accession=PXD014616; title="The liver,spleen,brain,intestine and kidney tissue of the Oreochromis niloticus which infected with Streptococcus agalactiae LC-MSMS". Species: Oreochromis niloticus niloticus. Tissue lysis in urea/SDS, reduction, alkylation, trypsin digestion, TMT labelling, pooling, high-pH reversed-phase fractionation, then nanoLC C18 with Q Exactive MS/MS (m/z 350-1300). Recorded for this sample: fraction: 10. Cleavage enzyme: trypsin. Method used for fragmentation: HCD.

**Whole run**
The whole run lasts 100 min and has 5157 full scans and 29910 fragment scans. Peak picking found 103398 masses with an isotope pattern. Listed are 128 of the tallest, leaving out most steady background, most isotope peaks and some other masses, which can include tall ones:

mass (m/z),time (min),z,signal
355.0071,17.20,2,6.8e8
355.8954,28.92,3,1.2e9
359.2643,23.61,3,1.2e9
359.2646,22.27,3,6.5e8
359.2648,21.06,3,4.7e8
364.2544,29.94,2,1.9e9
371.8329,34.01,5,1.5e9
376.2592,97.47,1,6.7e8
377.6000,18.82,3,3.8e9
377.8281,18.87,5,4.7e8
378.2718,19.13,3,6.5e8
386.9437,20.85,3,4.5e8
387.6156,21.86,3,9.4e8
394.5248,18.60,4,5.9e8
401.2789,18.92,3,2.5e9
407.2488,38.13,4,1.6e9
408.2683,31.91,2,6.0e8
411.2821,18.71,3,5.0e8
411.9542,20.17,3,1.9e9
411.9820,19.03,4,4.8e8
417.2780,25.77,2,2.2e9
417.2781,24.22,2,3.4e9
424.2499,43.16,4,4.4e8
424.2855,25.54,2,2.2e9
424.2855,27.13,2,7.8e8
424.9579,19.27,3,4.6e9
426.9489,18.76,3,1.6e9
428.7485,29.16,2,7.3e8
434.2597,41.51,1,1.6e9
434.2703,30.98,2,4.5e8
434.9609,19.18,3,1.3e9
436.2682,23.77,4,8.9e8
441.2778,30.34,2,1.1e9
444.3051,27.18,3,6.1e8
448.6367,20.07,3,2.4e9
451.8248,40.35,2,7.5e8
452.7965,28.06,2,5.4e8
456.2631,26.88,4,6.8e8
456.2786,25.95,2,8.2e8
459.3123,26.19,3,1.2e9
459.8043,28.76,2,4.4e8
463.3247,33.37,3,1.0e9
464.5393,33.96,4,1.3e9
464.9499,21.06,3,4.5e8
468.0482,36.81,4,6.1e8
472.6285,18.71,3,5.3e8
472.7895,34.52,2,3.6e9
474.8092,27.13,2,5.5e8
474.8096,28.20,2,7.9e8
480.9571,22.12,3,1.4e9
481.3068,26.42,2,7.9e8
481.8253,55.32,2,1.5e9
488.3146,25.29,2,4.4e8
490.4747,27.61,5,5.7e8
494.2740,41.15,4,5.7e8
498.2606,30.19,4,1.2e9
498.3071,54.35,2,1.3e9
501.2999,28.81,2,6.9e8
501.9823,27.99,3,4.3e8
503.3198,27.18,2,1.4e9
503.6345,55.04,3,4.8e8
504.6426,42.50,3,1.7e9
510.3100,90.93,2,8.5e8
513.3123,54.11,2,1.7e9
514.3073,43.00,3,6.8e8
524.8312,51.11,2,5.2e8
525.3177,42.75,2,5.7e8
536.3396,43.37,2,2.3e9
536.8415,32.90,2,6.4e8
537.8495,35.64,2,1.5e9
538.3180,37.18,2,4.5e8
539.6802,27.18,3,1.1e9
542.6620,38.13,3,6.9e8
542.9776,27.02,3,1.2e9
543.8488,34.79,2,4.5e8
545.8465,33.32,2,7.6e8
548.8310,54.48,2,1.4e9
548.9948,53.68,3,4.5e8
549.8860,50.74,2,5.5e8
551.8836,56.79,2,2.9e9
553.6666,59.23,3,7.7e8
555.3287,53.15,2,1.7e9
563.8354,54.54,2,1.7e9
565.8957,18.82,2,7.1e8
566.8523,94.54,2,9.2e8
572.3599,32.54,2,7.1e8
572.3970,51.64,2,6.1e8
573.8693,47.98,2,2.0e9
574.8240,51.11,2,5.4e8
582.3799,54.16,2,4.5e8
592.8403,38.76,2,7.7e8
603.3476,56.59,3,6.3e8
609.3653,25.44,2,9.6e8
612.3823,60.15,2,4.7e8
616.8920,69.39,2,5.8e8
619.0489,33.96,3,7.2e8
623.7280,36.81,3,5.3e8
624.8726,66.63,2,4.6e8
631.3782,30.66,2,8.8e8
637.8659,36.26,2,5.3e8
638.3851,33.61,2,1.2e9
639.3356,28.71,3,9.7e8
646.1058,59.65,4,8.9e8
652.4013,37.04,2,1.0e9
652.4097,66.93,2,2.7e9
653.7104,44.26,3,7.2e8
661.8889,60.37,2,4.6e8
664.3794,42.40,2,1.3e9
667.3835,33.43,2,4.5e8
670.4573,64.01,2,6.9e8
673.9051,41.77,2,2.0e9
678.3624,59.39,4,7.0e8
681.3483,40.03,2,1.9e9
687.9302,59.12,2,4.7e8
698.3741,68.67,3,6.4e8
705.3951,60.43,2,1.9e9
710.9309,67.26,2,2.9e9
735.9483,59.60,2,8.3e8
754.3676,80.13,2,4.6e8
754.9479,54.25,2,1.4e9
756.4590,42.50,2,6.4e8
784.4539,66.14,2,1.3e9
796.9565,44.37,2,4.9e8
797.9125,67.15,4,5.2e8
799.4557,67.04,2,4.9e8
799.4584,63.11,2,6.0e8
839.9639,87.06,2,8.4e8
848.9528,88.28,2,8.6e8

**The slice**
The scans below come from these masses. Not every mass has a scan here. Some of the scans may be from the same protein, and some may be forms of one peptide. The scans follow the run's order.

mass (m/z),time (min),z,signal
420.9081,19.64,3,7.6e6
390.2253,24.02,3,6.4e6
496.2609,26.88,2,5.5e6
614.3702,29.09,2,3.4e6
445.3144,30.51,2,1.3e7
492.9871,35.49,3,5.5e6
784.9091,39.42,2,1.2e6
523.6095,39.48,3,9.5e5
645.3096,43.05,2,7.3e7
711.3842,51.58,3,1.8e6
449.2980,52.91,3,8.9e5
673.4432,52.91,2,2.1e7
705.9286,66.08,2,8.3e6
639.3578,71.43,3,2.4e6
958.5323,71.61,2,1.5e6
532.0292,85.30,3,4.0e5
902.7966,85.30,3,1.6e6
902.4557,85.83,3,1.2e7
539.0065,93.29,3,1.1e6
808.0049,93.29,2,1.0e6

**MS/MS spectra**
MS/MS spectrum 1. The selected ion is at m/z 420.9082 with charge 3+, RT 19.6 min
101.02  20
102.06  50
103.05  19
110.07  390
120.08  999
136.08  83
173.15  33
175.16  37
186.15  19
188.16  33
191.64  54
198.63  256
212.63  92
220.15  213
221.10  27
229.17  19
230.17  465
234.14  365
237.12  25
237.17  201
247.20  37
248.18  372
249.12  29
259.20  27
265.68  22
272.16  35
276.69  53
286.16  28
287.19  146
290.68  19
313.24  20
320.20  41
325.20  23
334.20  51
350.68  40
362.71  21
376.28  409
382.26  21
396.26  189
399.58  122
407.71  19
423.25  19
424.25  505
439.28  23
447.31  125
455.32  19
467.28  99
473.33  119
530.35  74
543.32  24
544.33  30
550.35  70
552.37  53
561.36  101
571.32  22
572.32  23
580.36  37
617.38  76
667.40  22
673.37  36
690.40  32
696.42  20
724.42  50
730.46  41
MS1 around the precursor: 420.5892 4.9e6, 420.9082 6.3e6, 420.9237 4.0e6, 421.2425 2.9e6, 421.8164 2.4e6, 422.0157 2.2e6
Likeliest peptide: (+229.16)-GHFENAK(+229.16) [near certain]
Source protein: Collagen type VI alpha 6 chain (COL6A6, I3JDE9)
Interpreted peaks:
mz,ion
376.28,y1
447.31,y2
561.36,y3
690.40,y4
287.19,b1
424.25,b2
212.63,b2^2
571.32,b3
286.16,b3^2
350.68,b4^2
407.71,b5^2
544.33,y3-NH3
673.37,y4-NH3
259.20,a1
396.26,a2
543.32,a3
102.06,Imm-E
110.07,Imm-H
120.08,Imm-F
230.17,cleaved tag

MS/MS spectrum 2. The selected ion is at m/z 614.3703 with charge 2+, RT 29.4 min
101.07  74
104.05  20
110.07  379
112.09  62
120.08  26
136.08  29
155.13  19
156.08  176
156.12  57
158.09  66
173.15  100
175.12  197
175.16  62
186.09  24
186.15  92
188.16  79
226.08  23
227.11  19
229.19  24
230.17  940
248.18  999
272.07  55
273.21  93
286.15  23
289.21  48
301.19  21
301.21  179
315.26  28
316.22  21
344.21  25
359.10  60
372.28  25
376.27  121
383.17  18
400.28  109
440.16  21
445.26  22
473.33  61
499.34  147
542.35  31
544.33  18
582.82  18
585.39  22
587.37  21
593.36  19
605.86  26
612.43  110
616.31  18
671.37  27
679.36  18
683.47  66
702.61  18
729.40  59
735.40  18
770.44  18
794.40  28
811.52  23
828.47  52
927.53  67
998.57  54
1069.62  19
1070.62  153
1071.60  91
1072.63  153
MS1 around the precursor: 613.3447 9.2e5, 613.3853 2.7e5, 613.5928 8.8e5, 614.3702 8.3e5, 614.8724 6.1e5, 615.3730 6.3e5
Likeliest peptide: (+229.16)-AVVLAQNQR [near certain]
Source protein: Coronin (CORO1B, A0A669EEC8)
Interpreted peaks:
mz,ion
175.12,y1
616.31,y5
729.40,y6
828.47,y7
927.53,y8
301.21,b1
400.28,b2
499.34,b3
612.43,b4
683.47,b5
811.52,b6
158.09,y1-NH3
286.15,y2-NH3
273.21,a1
372.28,a2
605.86,prec-NH3^2
101.07,Imm-Q
112.09,Imm-R-NH3
230.17,cleaved tag

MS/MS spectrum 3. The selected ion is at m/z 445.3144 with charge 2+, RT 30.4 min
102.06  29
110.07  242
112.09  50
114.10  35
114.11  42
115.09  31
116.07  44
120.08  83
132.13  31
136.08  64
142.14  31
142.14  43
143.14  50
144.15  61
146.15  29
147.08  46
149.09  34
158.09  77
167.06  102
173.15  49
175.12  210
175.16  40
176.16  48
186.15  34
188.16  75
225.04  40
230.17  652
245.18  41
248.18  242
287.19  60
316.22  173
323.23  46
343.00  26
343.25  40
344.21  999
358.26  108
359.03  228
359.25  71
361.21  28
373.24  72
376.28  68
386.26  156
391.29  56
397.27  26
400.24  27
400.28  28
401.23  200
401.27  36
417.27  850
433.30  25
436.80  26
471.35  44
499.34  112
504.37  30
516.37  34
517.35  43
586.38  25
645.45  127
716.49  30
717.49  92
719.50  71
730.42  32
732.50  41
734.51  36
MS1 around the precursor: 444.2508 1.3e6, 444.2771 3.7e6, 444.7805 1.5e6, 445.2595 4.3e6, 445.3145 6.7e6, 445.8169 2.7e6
Likeliest peptide: not identified

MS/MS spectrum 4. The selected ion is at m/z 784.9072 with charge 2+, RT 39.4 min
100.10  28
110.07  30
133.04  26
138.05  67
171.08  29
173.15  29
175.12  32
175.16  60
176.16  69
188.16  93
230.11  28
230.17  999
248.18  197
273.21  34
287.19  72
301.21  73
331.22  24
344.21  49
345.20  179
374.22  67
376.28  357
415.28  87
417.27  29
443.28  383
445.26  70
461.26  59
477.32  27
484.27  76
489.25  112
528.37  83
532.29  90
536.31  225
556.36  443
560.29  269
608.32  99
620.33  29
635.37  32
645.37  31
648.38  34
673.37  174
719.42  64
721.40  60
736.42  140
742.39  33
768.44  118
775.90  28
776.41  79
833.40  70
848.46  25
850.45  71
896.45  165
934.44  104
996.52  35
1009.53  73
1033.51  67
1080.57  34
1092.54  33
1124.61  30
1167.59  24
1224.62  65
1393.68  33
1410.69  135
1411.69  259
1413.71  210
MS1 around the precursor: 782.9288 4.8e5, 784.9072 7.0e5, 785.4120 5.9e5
Likeliest peptide: (+229.16)-DGSAIC(+57.02)TVC(+57.02)K(+229.16) [near certain]
Source protein: Coronin (CORO1B, A0A669EEC8)
Interpreted peaks:
mz,ion
376.28,y1
536.31,y2
635.37,y3
736.42,y4
896.45,y5
1009.53,y6
1080.57,y7
1167.59,y8
1224.62,y9
345.20,b1
489.25,b3
560.29,b4
673.37,b5
833.40,b6
934.44,b7
1033.51,b8
374.22,a2
461.26,a3
532.29,a4
645.37,a5
775.90,prec-H2O^2
776.41,prec-NH3^2
133.04,Imm-C(cam)
230.17,cleaved tag

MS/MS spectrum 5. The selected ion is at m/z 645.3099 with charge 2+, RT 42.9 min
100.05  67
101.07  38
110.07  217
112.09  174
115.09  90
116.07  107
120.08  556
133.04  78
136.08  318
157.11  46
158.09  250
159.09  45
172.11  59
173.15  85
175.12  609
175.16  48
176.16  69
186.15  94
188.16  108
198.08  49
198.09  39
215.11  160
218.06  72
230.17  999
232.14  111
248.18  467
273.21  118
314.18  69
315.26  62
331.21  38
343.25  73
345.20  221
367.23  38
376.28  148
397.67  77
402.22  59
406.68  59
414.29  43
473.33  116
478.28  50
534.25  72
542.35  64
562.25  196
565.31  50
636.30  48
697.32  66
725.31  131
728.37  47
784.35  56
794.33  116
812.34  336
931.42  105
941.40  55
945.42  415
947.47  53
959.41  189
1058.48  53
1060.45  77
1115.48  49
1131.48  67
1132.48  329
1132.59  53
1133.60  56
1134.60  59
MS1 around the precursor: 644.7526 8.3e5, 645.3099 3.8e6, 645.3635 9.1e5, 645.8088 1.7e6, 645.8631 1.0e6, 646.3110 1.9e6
Likeliest peptide: (+229.16)-DGC(+57.02)YSFVGR [near certain]
Source protein: Metalloendopeptidase (LOC100699707, A0A669CGE3)
Interpreted peaks:
mz,ion
175.12,y1
232.14,y2
331.21,y3
478.28,y4
565.31,y5
728.37,y6
945.42,y8
345.20,b1
402.22,b2
562.25,b3
725.31,b4
812.34,b5
959.41,b6
1058.48,b7
157.11,y1-H2O
158.09,y1-NH3
215.11,y2-NH3
314.18,y3-NH3
794.33,b5-H2O
941.40,b6-H2O
534.25,a3
697.32,a4
784.35,a5
931.42,a6
636.30,prec-H2O^2
218.06,int(GC(+57.02))
112.09,Imm-R-NH3
120.08,Imm-F
133.04,Imm-C(cam)
136.08,Imm-Y
230.17,cleaved tag

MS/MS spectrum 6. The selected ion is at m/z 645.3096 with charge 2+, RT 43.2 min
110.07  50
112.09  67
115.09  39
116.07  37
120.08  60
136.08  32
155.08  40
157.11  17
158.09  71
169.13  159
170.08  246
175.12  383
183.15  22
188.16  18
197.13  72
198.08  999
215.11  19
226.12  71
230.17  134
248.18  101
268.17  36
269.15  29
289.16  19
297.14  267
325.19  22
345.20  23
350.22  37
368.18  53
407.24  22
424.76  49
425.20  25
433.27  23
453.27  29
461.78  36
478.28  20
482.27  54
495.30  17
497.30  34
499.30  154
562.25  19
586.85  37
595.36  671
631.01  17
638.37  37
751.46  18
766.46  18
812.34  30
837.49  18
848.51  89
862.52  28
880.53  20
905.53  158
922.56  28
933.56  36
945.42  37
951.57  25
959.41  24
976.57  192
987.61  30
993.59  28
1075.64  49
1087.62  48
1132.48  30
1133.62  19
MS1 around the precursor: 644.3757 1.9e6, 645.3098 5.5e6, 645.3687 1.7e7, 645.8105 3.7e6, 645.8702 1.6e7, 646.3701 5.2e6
The same precursor as scan 5 and at about the same time. Recurring here: that scan's b1, b3, b5, b6, y1, y4 and y8.
Likeliest peptide: (+229.16)-DGC(+57.02)YSFVGR [very likely]
Source protein: Metalloendopeptidase (LOC100699707, A0A669CGE3)
Interpreted peaks:
mz,ion
175.12,y1
478.28,y4
945.42,y8
345.20,b1
562.25,b3
812.34,b5
959.41,b6
157.11,y1-H2O
158.09,y1-NH3
215.11,y2-NH3
112.09,Imm-R-NH3
120.08,Imm-F
136.08,Imm-Y
230.17,cleaved tag

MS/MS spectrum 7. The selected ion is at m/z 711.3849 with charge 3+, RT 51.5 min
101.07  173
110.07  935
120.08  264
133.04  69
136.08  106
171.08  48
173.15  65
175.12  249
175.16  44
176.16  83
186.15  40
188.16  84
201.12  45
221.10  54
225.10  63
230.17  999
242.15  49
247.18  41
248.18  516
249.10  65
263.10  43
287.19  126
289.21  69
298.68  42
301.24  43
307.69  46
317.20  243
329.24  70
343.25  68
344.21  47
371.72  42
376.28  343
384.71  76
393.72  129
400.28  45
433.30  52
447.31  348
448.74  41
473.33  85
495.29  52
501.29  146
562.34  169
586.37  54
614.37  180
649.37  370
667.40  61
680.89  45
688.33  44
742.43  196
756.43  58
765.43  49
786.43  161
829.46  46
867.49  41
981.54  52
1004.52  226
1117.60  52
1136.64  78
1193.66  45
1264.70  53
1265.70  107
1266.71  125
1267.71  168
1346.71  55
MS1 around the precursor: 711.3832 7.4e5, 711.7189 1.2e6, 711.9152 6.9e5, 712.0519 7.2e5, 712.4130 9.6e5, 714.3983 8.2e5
Likeliest peptide: (+229.16)-SPSLQFDLTQHSDAK(+229.16) [near certain]
Source protein: Collagen type VI alpha 6 chain (COL6A6, I3JDE9)
Interpreted peaks:
mz,ion
376.28,y1
447.31,y2
562.34,y3
649.37,y4
786.43,y5
393.72,y5^2
317.20,b1
501.29,b3
614.37,b4
742.43,b5
1004.52,b7
1117.60,b8
1346.71,b10
384.71,y5-H2O^2
448.74,y6-H2O^2
289.21,a1
586.37,a4
201.12,int(SL)
225.10,int(HS)
242.15,int(LQ)
263.10,int(FD)
688.33,int(PSLQFD)
101.07,Imm-Q
110.07,Imm-H
120.08,Imm-F
230.17,cleaved tag

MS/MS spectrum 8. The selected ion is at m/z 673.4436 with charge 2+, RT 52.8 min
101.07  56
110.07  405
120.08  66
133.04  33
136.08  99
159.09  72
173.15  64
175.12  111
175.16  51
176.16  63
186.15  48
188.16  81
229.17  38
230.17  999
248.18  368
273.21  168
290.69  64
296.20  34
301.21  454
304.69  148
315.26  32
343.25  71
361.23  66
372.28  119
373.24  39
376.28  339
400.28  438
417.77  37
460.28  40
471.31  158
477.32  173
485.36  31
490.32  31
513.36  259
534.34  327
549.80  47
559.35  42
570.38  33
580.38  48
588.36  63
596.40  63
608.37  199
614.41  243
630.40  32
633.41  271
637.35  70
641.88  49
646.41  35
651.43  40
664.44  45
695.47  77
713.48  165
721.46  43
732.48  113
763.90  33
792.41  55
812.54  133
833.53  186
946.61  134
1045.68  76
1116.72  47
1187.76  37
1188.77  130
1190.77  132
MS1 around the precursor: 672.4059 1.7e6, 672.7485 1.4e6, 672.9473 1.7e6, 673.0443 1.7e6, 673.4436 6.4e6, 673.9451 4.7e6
Likeliest peptide: (+229.16)-AVLTVVGTK(+229.16) [near certain]
Source protein: Collagen type VI alpha 6 chain (COL6A6, I3JDE9)
Interpreted peaks:
mz,ion
376.28,y1
477.32,y2
534.34,y3
633.41,y4
732.48,y5
833.53,y6
946.61,y7
1045.68,y8
301.21,b1
400.28,b2
513.36,b3
614.41,b4
713.48,b5
812.54,b6
596.40,b4-H2O
695.47,b5-H2O
273.21,a1
372.28,a2
485.36,a3
664.44,prec-H2O^2
230.17,cleaved tag

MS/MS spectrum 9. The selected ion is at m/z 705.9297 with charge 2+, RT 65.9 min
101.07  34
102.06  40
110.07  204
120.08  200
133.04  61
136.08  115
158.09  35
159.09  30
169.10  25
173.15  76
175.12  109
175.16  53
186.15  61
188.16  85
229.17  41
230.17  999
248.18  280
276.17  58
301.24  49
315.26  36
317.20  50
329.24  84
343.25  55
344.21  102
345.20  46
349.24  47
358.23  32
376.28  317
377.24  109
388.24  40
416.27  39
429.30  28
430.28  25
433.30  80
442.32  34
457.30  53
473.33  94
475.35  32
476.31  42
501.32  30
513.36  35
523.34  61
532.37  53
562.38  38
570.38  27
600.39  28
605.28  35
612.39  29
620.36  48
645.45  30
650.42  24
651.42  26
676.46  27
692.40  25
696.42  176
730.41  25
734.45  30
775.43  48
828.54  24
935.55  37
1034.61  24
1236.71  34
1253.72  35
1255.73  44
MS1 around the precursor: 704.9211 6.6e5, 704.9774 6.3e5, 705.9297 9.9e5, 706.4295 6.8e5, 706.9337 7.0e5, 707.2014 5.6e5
Likeliest peptide: (+229.16)-FVGQNIFK(+229.16) [near certain]
Source protein: Collagen type VI alpha 6 chain (COL6A6, I3JDE9)
Interpreted peaks:
mz,ion
376.28,y1
523.34,y2
935.55,y6
1034.61,y7
377.24,b1
476.31,b2
775.43,b5
349.24,a1
101.07,Imm-Q
120.08,Imm-F
230.17,cleaved tag

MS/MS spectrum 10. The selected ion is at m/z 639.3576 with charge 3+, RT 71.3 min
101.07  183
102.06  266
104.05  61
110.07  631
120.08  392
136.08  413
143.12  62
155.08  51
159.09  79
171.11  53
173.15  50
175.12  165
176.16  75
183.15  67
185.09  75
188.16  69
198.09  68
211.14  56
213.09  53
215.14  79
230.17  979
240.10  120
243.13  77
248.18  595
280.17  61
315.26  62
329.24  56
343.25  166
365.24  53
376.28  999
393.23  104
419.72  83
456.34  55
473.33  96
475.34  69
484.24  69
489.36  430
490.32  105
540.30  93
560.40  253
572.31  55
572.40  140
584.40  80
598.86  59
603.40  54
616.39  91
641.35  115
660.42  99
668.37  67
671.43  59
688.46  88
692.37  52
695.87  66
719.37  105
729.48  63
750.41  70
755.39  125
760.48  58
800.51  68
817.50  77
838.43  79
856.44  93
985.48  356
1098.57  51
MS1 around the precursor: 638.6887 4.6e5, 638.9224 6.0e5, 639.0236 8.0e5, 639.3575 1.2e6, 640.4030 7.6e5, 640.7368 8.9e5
Likeliest peptide: (+229.16)-YFTNTEIEQAIK(+229.16) selected as M+1 [near certain]
Source protein: Alanine--glyoxylate aminotransferase (AGXT, I3JU54)
Interpreted peaks:
mz,ion
376.28,y1
489.36,y2
560.40,y3
688.46,y4
817.50,y5
393.23,b1
540.30,b2
641.35,b3
755.39,b4
856.44,b5
985.48,b6
1098.57,b7
671.43,y4-NH3
838.43,b5-H2O
365.24,a1
101.07,Imm-Q
102.06,Imm-E
120.08,Imm-F
136.08,Imm-Y
230.17,cleaved tag

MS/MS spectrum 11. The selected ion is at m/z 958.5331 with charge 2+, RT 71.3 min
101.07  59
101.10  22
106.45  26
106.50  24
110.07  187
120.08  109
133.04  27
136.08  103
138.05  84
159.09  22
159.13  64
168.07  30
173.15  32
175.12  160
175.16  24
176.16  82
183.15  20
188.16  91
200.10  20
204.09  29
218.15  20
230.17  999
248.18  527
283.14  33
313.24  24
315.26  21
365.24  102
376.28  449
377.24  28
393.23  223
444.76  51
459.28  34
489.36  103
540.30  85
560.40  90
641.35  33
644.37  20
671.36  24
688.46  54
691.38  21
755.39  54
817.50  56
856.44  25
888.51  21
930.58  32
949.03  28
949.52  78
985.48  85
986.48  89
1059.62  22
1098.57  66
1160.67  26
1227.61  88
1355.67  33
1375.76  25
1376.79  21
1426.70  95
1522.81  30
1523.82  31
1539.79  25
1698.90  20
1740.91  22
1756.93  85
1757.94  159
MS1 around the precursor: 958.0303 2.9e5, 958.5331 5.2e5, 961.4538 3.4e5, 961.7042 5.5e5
Likeliest peptide: (+229.16)-YFTNTEIEQAIK(+229.16) selected as M+1 [near certain]
Source protein: Alanine--glyoxylate aminotransferase (AGXT, I3JU54)
Interpreted peaks:
mz,ion
376.28,y1
489.36,y2
560.40,y3
688.46,y4
817.50,y5
930.58,y6
1059.62,y7
1160.67,y8
1375.76,y10
393.23,b1
540.30,b2
641.35,b3
755.39,b4
856.44,b5
985.48,b6
1098.57,b7
1227.61,b8
1355.67,b9
1426.70,b10
1539.79,b11
365.24,a1
949.03,prec-H2O^2
949.52,prec-NH3^2
101.07,Imm-Q
120.08,Imm-F
136.08,Imm-Y
230.17,cleaved tag
986.48,b6 iso1

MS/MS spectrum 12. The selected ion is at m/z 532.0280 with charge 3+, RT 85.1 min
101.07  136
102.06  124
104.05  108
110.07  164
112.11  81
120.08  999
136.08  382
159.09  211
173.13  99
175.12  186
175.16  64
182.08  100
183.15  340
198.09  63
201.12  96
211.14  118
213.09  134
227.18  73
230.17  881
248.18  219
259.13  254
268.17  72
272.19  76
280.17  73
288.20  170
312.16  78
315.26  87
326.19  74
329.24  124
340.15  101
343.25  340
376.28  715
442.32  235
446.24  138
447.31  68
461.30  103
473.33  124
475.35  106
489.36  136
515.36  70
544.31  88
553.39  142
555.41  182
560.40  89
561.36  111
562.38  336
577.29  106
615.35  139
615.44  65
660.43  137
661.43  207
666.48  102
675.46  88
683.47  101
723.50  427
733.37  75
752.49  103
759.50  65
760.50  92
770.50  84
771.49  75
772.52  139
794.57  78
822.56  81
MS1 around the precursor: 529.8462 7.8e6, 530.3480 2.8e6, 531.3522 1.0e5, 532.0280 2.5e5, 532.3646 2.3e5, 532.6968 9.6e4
Likeliest peptide: (+229.16)-LPLLGVPLSVK(+229.16) [near certain]
Source protein: Fatty acid amide hydrolase 2b (FAAH2, I3K553)
Interpreted peaks:
mz,ion
376.28,y1
475.35,y2
562.38,y3
675.46,y4
772.52,y5
343.25,b1
553.39,b3
666.48,b4
723.50,b5
822.56,b6
315.26,a1
794.57,a6
230.17,cleaved tag

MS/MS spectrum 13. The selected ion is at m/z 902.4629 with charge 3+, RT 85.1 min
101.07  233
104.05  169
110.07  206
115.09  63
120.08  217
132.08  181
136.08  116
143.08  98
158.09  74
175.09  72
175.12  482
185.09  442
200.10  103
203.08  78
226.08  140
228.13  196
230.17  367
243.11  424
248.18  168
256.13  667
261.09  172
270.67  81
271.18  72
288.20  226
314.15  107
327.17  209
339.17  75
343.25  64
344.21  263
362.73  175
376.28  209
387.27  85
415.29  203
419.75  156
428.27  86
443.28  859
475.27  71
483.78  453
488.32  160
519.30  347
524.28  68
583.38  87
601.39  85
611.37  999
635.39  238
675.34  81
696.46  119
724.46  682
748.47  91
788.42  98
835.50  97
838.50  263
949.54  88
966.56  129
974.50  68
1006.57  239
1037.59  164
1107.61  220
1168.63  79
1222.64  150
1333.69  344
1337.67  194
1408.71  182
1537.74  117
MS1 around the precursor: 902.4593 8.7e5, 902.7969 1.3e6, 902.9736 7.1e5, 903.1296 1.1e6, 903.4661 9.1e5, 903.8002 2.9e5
Likeliest peptide: (+229.16)-NVPAINQAMEADDTGNSIFTVLR [near certain]
Source protein: Collagen type VI alpha 6 chain (COL6A6, I3JDE9)
Interpreted peaks:
mz,ion
175.12,y1
288.20,y2
387.27,y3
488.32,y4
635.39,y5
748.47,y6
835.50,y7
949.54,y8
1006.57,y9
1107.61,y10
1222.64,y11
1337.67,y12
1408.71,y13
1537.74,y14
344.21,b1
443.28,b2
611.37,b4
724.46,b5
838.50,b6
966.56,b7
1037.59,b8
1168.63,b9
158.09,y1-NH3
271.18,y2-NH3
415.29,a2
583.38,a4
696.46,a5
175.09,int(AM-CO)
200.10,int(QA)
203.08,int(AM)
228.13,int(IN)
243.11,int(NQ)
261.09,int(ME)
314.15,int(NQA)
524.28,int(PAINQ)
101.07,Imm-Q
104.05,Imm-M
120.08,Imm-F
230.17,cleaved tag

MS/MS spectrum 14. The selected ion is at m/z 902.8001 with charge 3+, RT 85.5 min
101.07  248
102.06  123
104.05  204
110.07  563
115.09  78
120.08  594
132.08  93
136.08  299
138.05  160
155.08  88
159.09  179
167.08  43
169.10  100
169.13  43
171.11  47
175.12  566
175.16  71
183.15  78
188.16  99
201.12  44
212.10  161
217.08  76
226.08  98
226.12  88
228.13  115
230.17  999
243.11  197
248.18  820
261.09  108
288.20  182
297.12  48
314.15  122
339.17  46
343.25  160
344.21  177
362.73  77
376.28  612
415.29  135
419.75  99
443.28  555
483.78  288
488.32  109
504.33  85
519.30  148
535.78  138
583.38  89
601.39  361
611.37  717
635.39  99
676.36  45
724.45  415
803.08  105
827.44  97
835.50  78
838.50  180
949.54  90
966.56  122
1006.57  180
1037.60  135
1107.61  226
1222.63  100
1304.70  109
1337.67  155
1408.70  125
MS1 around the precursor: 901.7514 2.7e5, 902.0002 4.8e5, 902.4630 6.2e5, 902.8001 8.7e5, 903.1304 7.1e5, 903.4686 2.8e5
Likeliest peptide: (+229.16)-NVPAINQAMEADDTGNSIFTVLR selected as M+1 [near certain]
Source protein: Collagen type VI alpha 6 chain (COL6A6, I3JDE9)
Interpreted peaks:
mz,ion
175.12,y1
288.20,y2
488.32,y4
635.39,y5
835.50,y7
949.54,y8
1006.57,y9
1107.61,y10
1222.63,y11
1337.67,y12
1408.70,y13
344.21,b1
443.28,b2
611.37,b4
724.45,b5
838.50,b6
966.56,b7
1037.60,b8
415.29,a2
583.38,a4
169.10,int(PA)
201.12,int(SI)
217.08,int(DT)
228.13,int(IN)
243.11,int(NQ)
261.09,int(ME)
314.15,int(NQA)
101.07,Imm-Q
102.06,Imm-E
104.05,Imm-M
120.08,Imm-F
230.17,cleaved tag

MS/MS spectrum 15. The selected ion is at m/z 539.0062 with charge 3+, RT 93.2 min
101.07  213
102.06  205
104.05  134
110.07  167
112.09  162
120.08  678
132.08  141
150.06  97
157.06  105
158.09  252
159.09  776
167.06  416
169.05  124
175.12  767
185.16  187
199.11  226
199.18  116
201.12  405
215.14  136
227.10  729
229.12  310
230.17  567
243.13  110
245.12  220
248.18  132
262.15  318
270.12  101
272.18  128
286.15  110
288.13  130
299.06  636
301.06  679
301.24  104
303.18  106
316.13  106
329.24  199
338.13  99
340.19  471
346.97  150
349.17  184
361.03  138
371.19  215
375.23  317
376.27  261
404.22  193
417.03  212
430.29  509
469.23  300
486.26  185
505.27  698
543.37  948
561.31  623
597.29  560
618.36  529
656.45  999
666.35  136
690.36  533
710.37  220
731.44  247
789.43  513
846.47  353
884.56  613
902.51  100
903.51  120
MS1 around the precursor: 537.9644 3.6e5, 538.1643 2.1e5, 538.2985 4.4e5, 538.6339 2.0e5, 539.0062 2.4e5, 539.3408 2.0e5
Likeliest peptide: (+229.16)-VTLLIDLLTTQR [near certain]
Source protein: Collagen type VI alpha 6 chain (COL6A6, I3JDE9)
Interpreted peaks:
mz,ion
175.12,y1
303.18,y2
404.22,y3
505.27,y4
618.36,y5
731.44,y6
846.47,y7
329.24,b1
430.29,b2
543.37,b3
656.45,b4
884.56,b6
158.09,y1-NH3
286.15,y2-NH3
301.24,a1
101.07,Imm-Q
112.09,Imm-R-NH3
230.17,cleaved tag

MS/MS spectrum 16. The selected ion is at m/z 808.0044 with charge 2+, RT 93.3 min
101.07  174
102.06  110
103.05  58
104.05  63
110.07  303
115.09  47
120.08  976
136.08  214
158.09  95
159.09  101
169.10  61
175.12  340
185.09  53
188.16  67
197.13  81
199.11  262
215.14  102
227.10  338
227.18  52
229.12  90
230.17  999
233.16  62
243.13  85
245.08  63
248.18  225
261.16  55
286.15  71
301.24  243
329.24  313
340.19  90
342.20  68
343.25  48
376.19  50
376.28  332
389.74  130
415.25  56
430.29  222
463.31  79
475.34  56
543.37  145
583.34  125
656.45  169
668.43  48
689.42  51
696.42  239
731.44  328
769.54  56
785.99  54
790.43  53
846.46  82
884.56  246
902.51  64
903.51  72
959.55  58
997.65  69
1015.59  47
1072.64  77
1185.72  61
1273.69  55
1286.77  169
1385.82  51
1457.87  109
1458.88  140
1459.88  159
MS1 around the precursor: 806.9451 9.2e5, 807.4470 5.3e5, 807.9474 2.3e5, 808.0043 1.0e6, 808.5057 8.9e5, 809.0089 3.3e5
The same neutral mass as scan 15, at another charge and at about the same time. The peaks in common include scan 15's b1, b2, b3, b4, b6, y1, y6 and y7.
Likeliest peptide: (+229.16)-VTLLIDLLTTQR [near certain]
Source protein: Collagen type VI alpha 6 chain (COL6A6, I3JDE9)
Interpreted peaks:
mz,ion
175.12,y1
731.44,y6
846.46,y7
959.55,y8
1072.64,y9
1185.72,y10
1286.77,y11
329.24,b1
430.29,b2
543.37,b3
656.45,b4
769.54,b5
884.56,b6
997.65,b7
158.09,y1-NH3
286.15,y2-NH3
301.24,a1
342.20,int(LID)
101.07,Imm-Q
230.17,cleaved tag

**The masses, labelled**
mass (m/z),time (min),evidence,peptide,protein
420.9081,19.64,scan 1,(+229.16)-GHFENAK(+229.16),COL6A6
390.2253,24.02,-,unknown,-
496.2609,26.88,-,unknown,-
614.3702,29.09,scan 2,(+229.16)-AVVLAQNQR,CORO1B
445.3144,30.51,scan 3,unknown,-
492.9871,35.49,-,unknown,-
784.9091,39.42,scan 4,(+229.16)-DGSAIC(+57.02)TVC(+57.02)K(+229.16),CORO1B
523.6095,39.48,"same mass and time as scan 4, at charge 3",(+229.16)-DGSAIC(+57.02)TVC(+57.02)K(+229.16),CORO1B
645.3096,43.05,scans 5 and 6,(+229.16)-DGC(+57.02)YSFVGR,Metalloendopeptidase (A0A669CGE3)
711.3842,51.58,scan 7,(+229.16)-SPSLQFDLTQHSDAK(+229.16),COL6A6
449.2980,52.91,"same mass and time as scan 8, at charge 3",(+229.16)-AVLTVVGTK(+229.16),COL6A6
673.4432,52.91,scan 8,(+229.16)-AVLTVVGTK(+229.16),COL6A6
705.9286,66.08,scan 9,(+229.16)-FVGQNIFK(+229.16),COL6A6
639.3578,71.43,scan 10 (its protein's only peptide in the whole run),(+229.16)-YFTNTEIEQAIK(+229.16) selected as M+1,AGXT (rests on one peptide)
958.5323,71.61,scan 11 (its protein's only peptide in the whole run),(+229.16)-YFTNTEIEQAIK(+229.16) selected as M+1,AGXT (rests on one peptide)
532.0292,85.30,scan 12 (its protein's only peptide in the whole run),(+229.16)-LPLLGVPLSVK(+229.16),FAAH2 (rests on one peptide)
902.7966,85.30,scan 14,(+229.16)-NVPAINQAMEADDTGNSIFTVLR selected as M+1,COL6A6
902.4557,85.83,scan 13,(+229.16)-NVPAINQAMEADDTGNSIFTVLR,COL6A6
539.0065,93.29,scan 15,(+229.16)-VTLLIDLLTTQR,COL6A6
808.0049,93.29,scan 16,(+229.16)-VTLLIDLLTTQR,COL6A6

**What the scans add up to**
- Scans 1, 7, 8, 9, 13, 14, 15 and 16: 6 peptides of Collagen type VI alpha 6 chain (COL6A6, I3JDE9). These scans cover residues 179-190, 462-476, 503-509, 1503-1510, 1557-1579 and 1729-1737 of its 1833 residues.
- Scans 2 and 4: 2 peptides of Coronin (CORO1B, A0A669EEC8). These scans cover residues 188-197 and 485-493 of its 612 residues.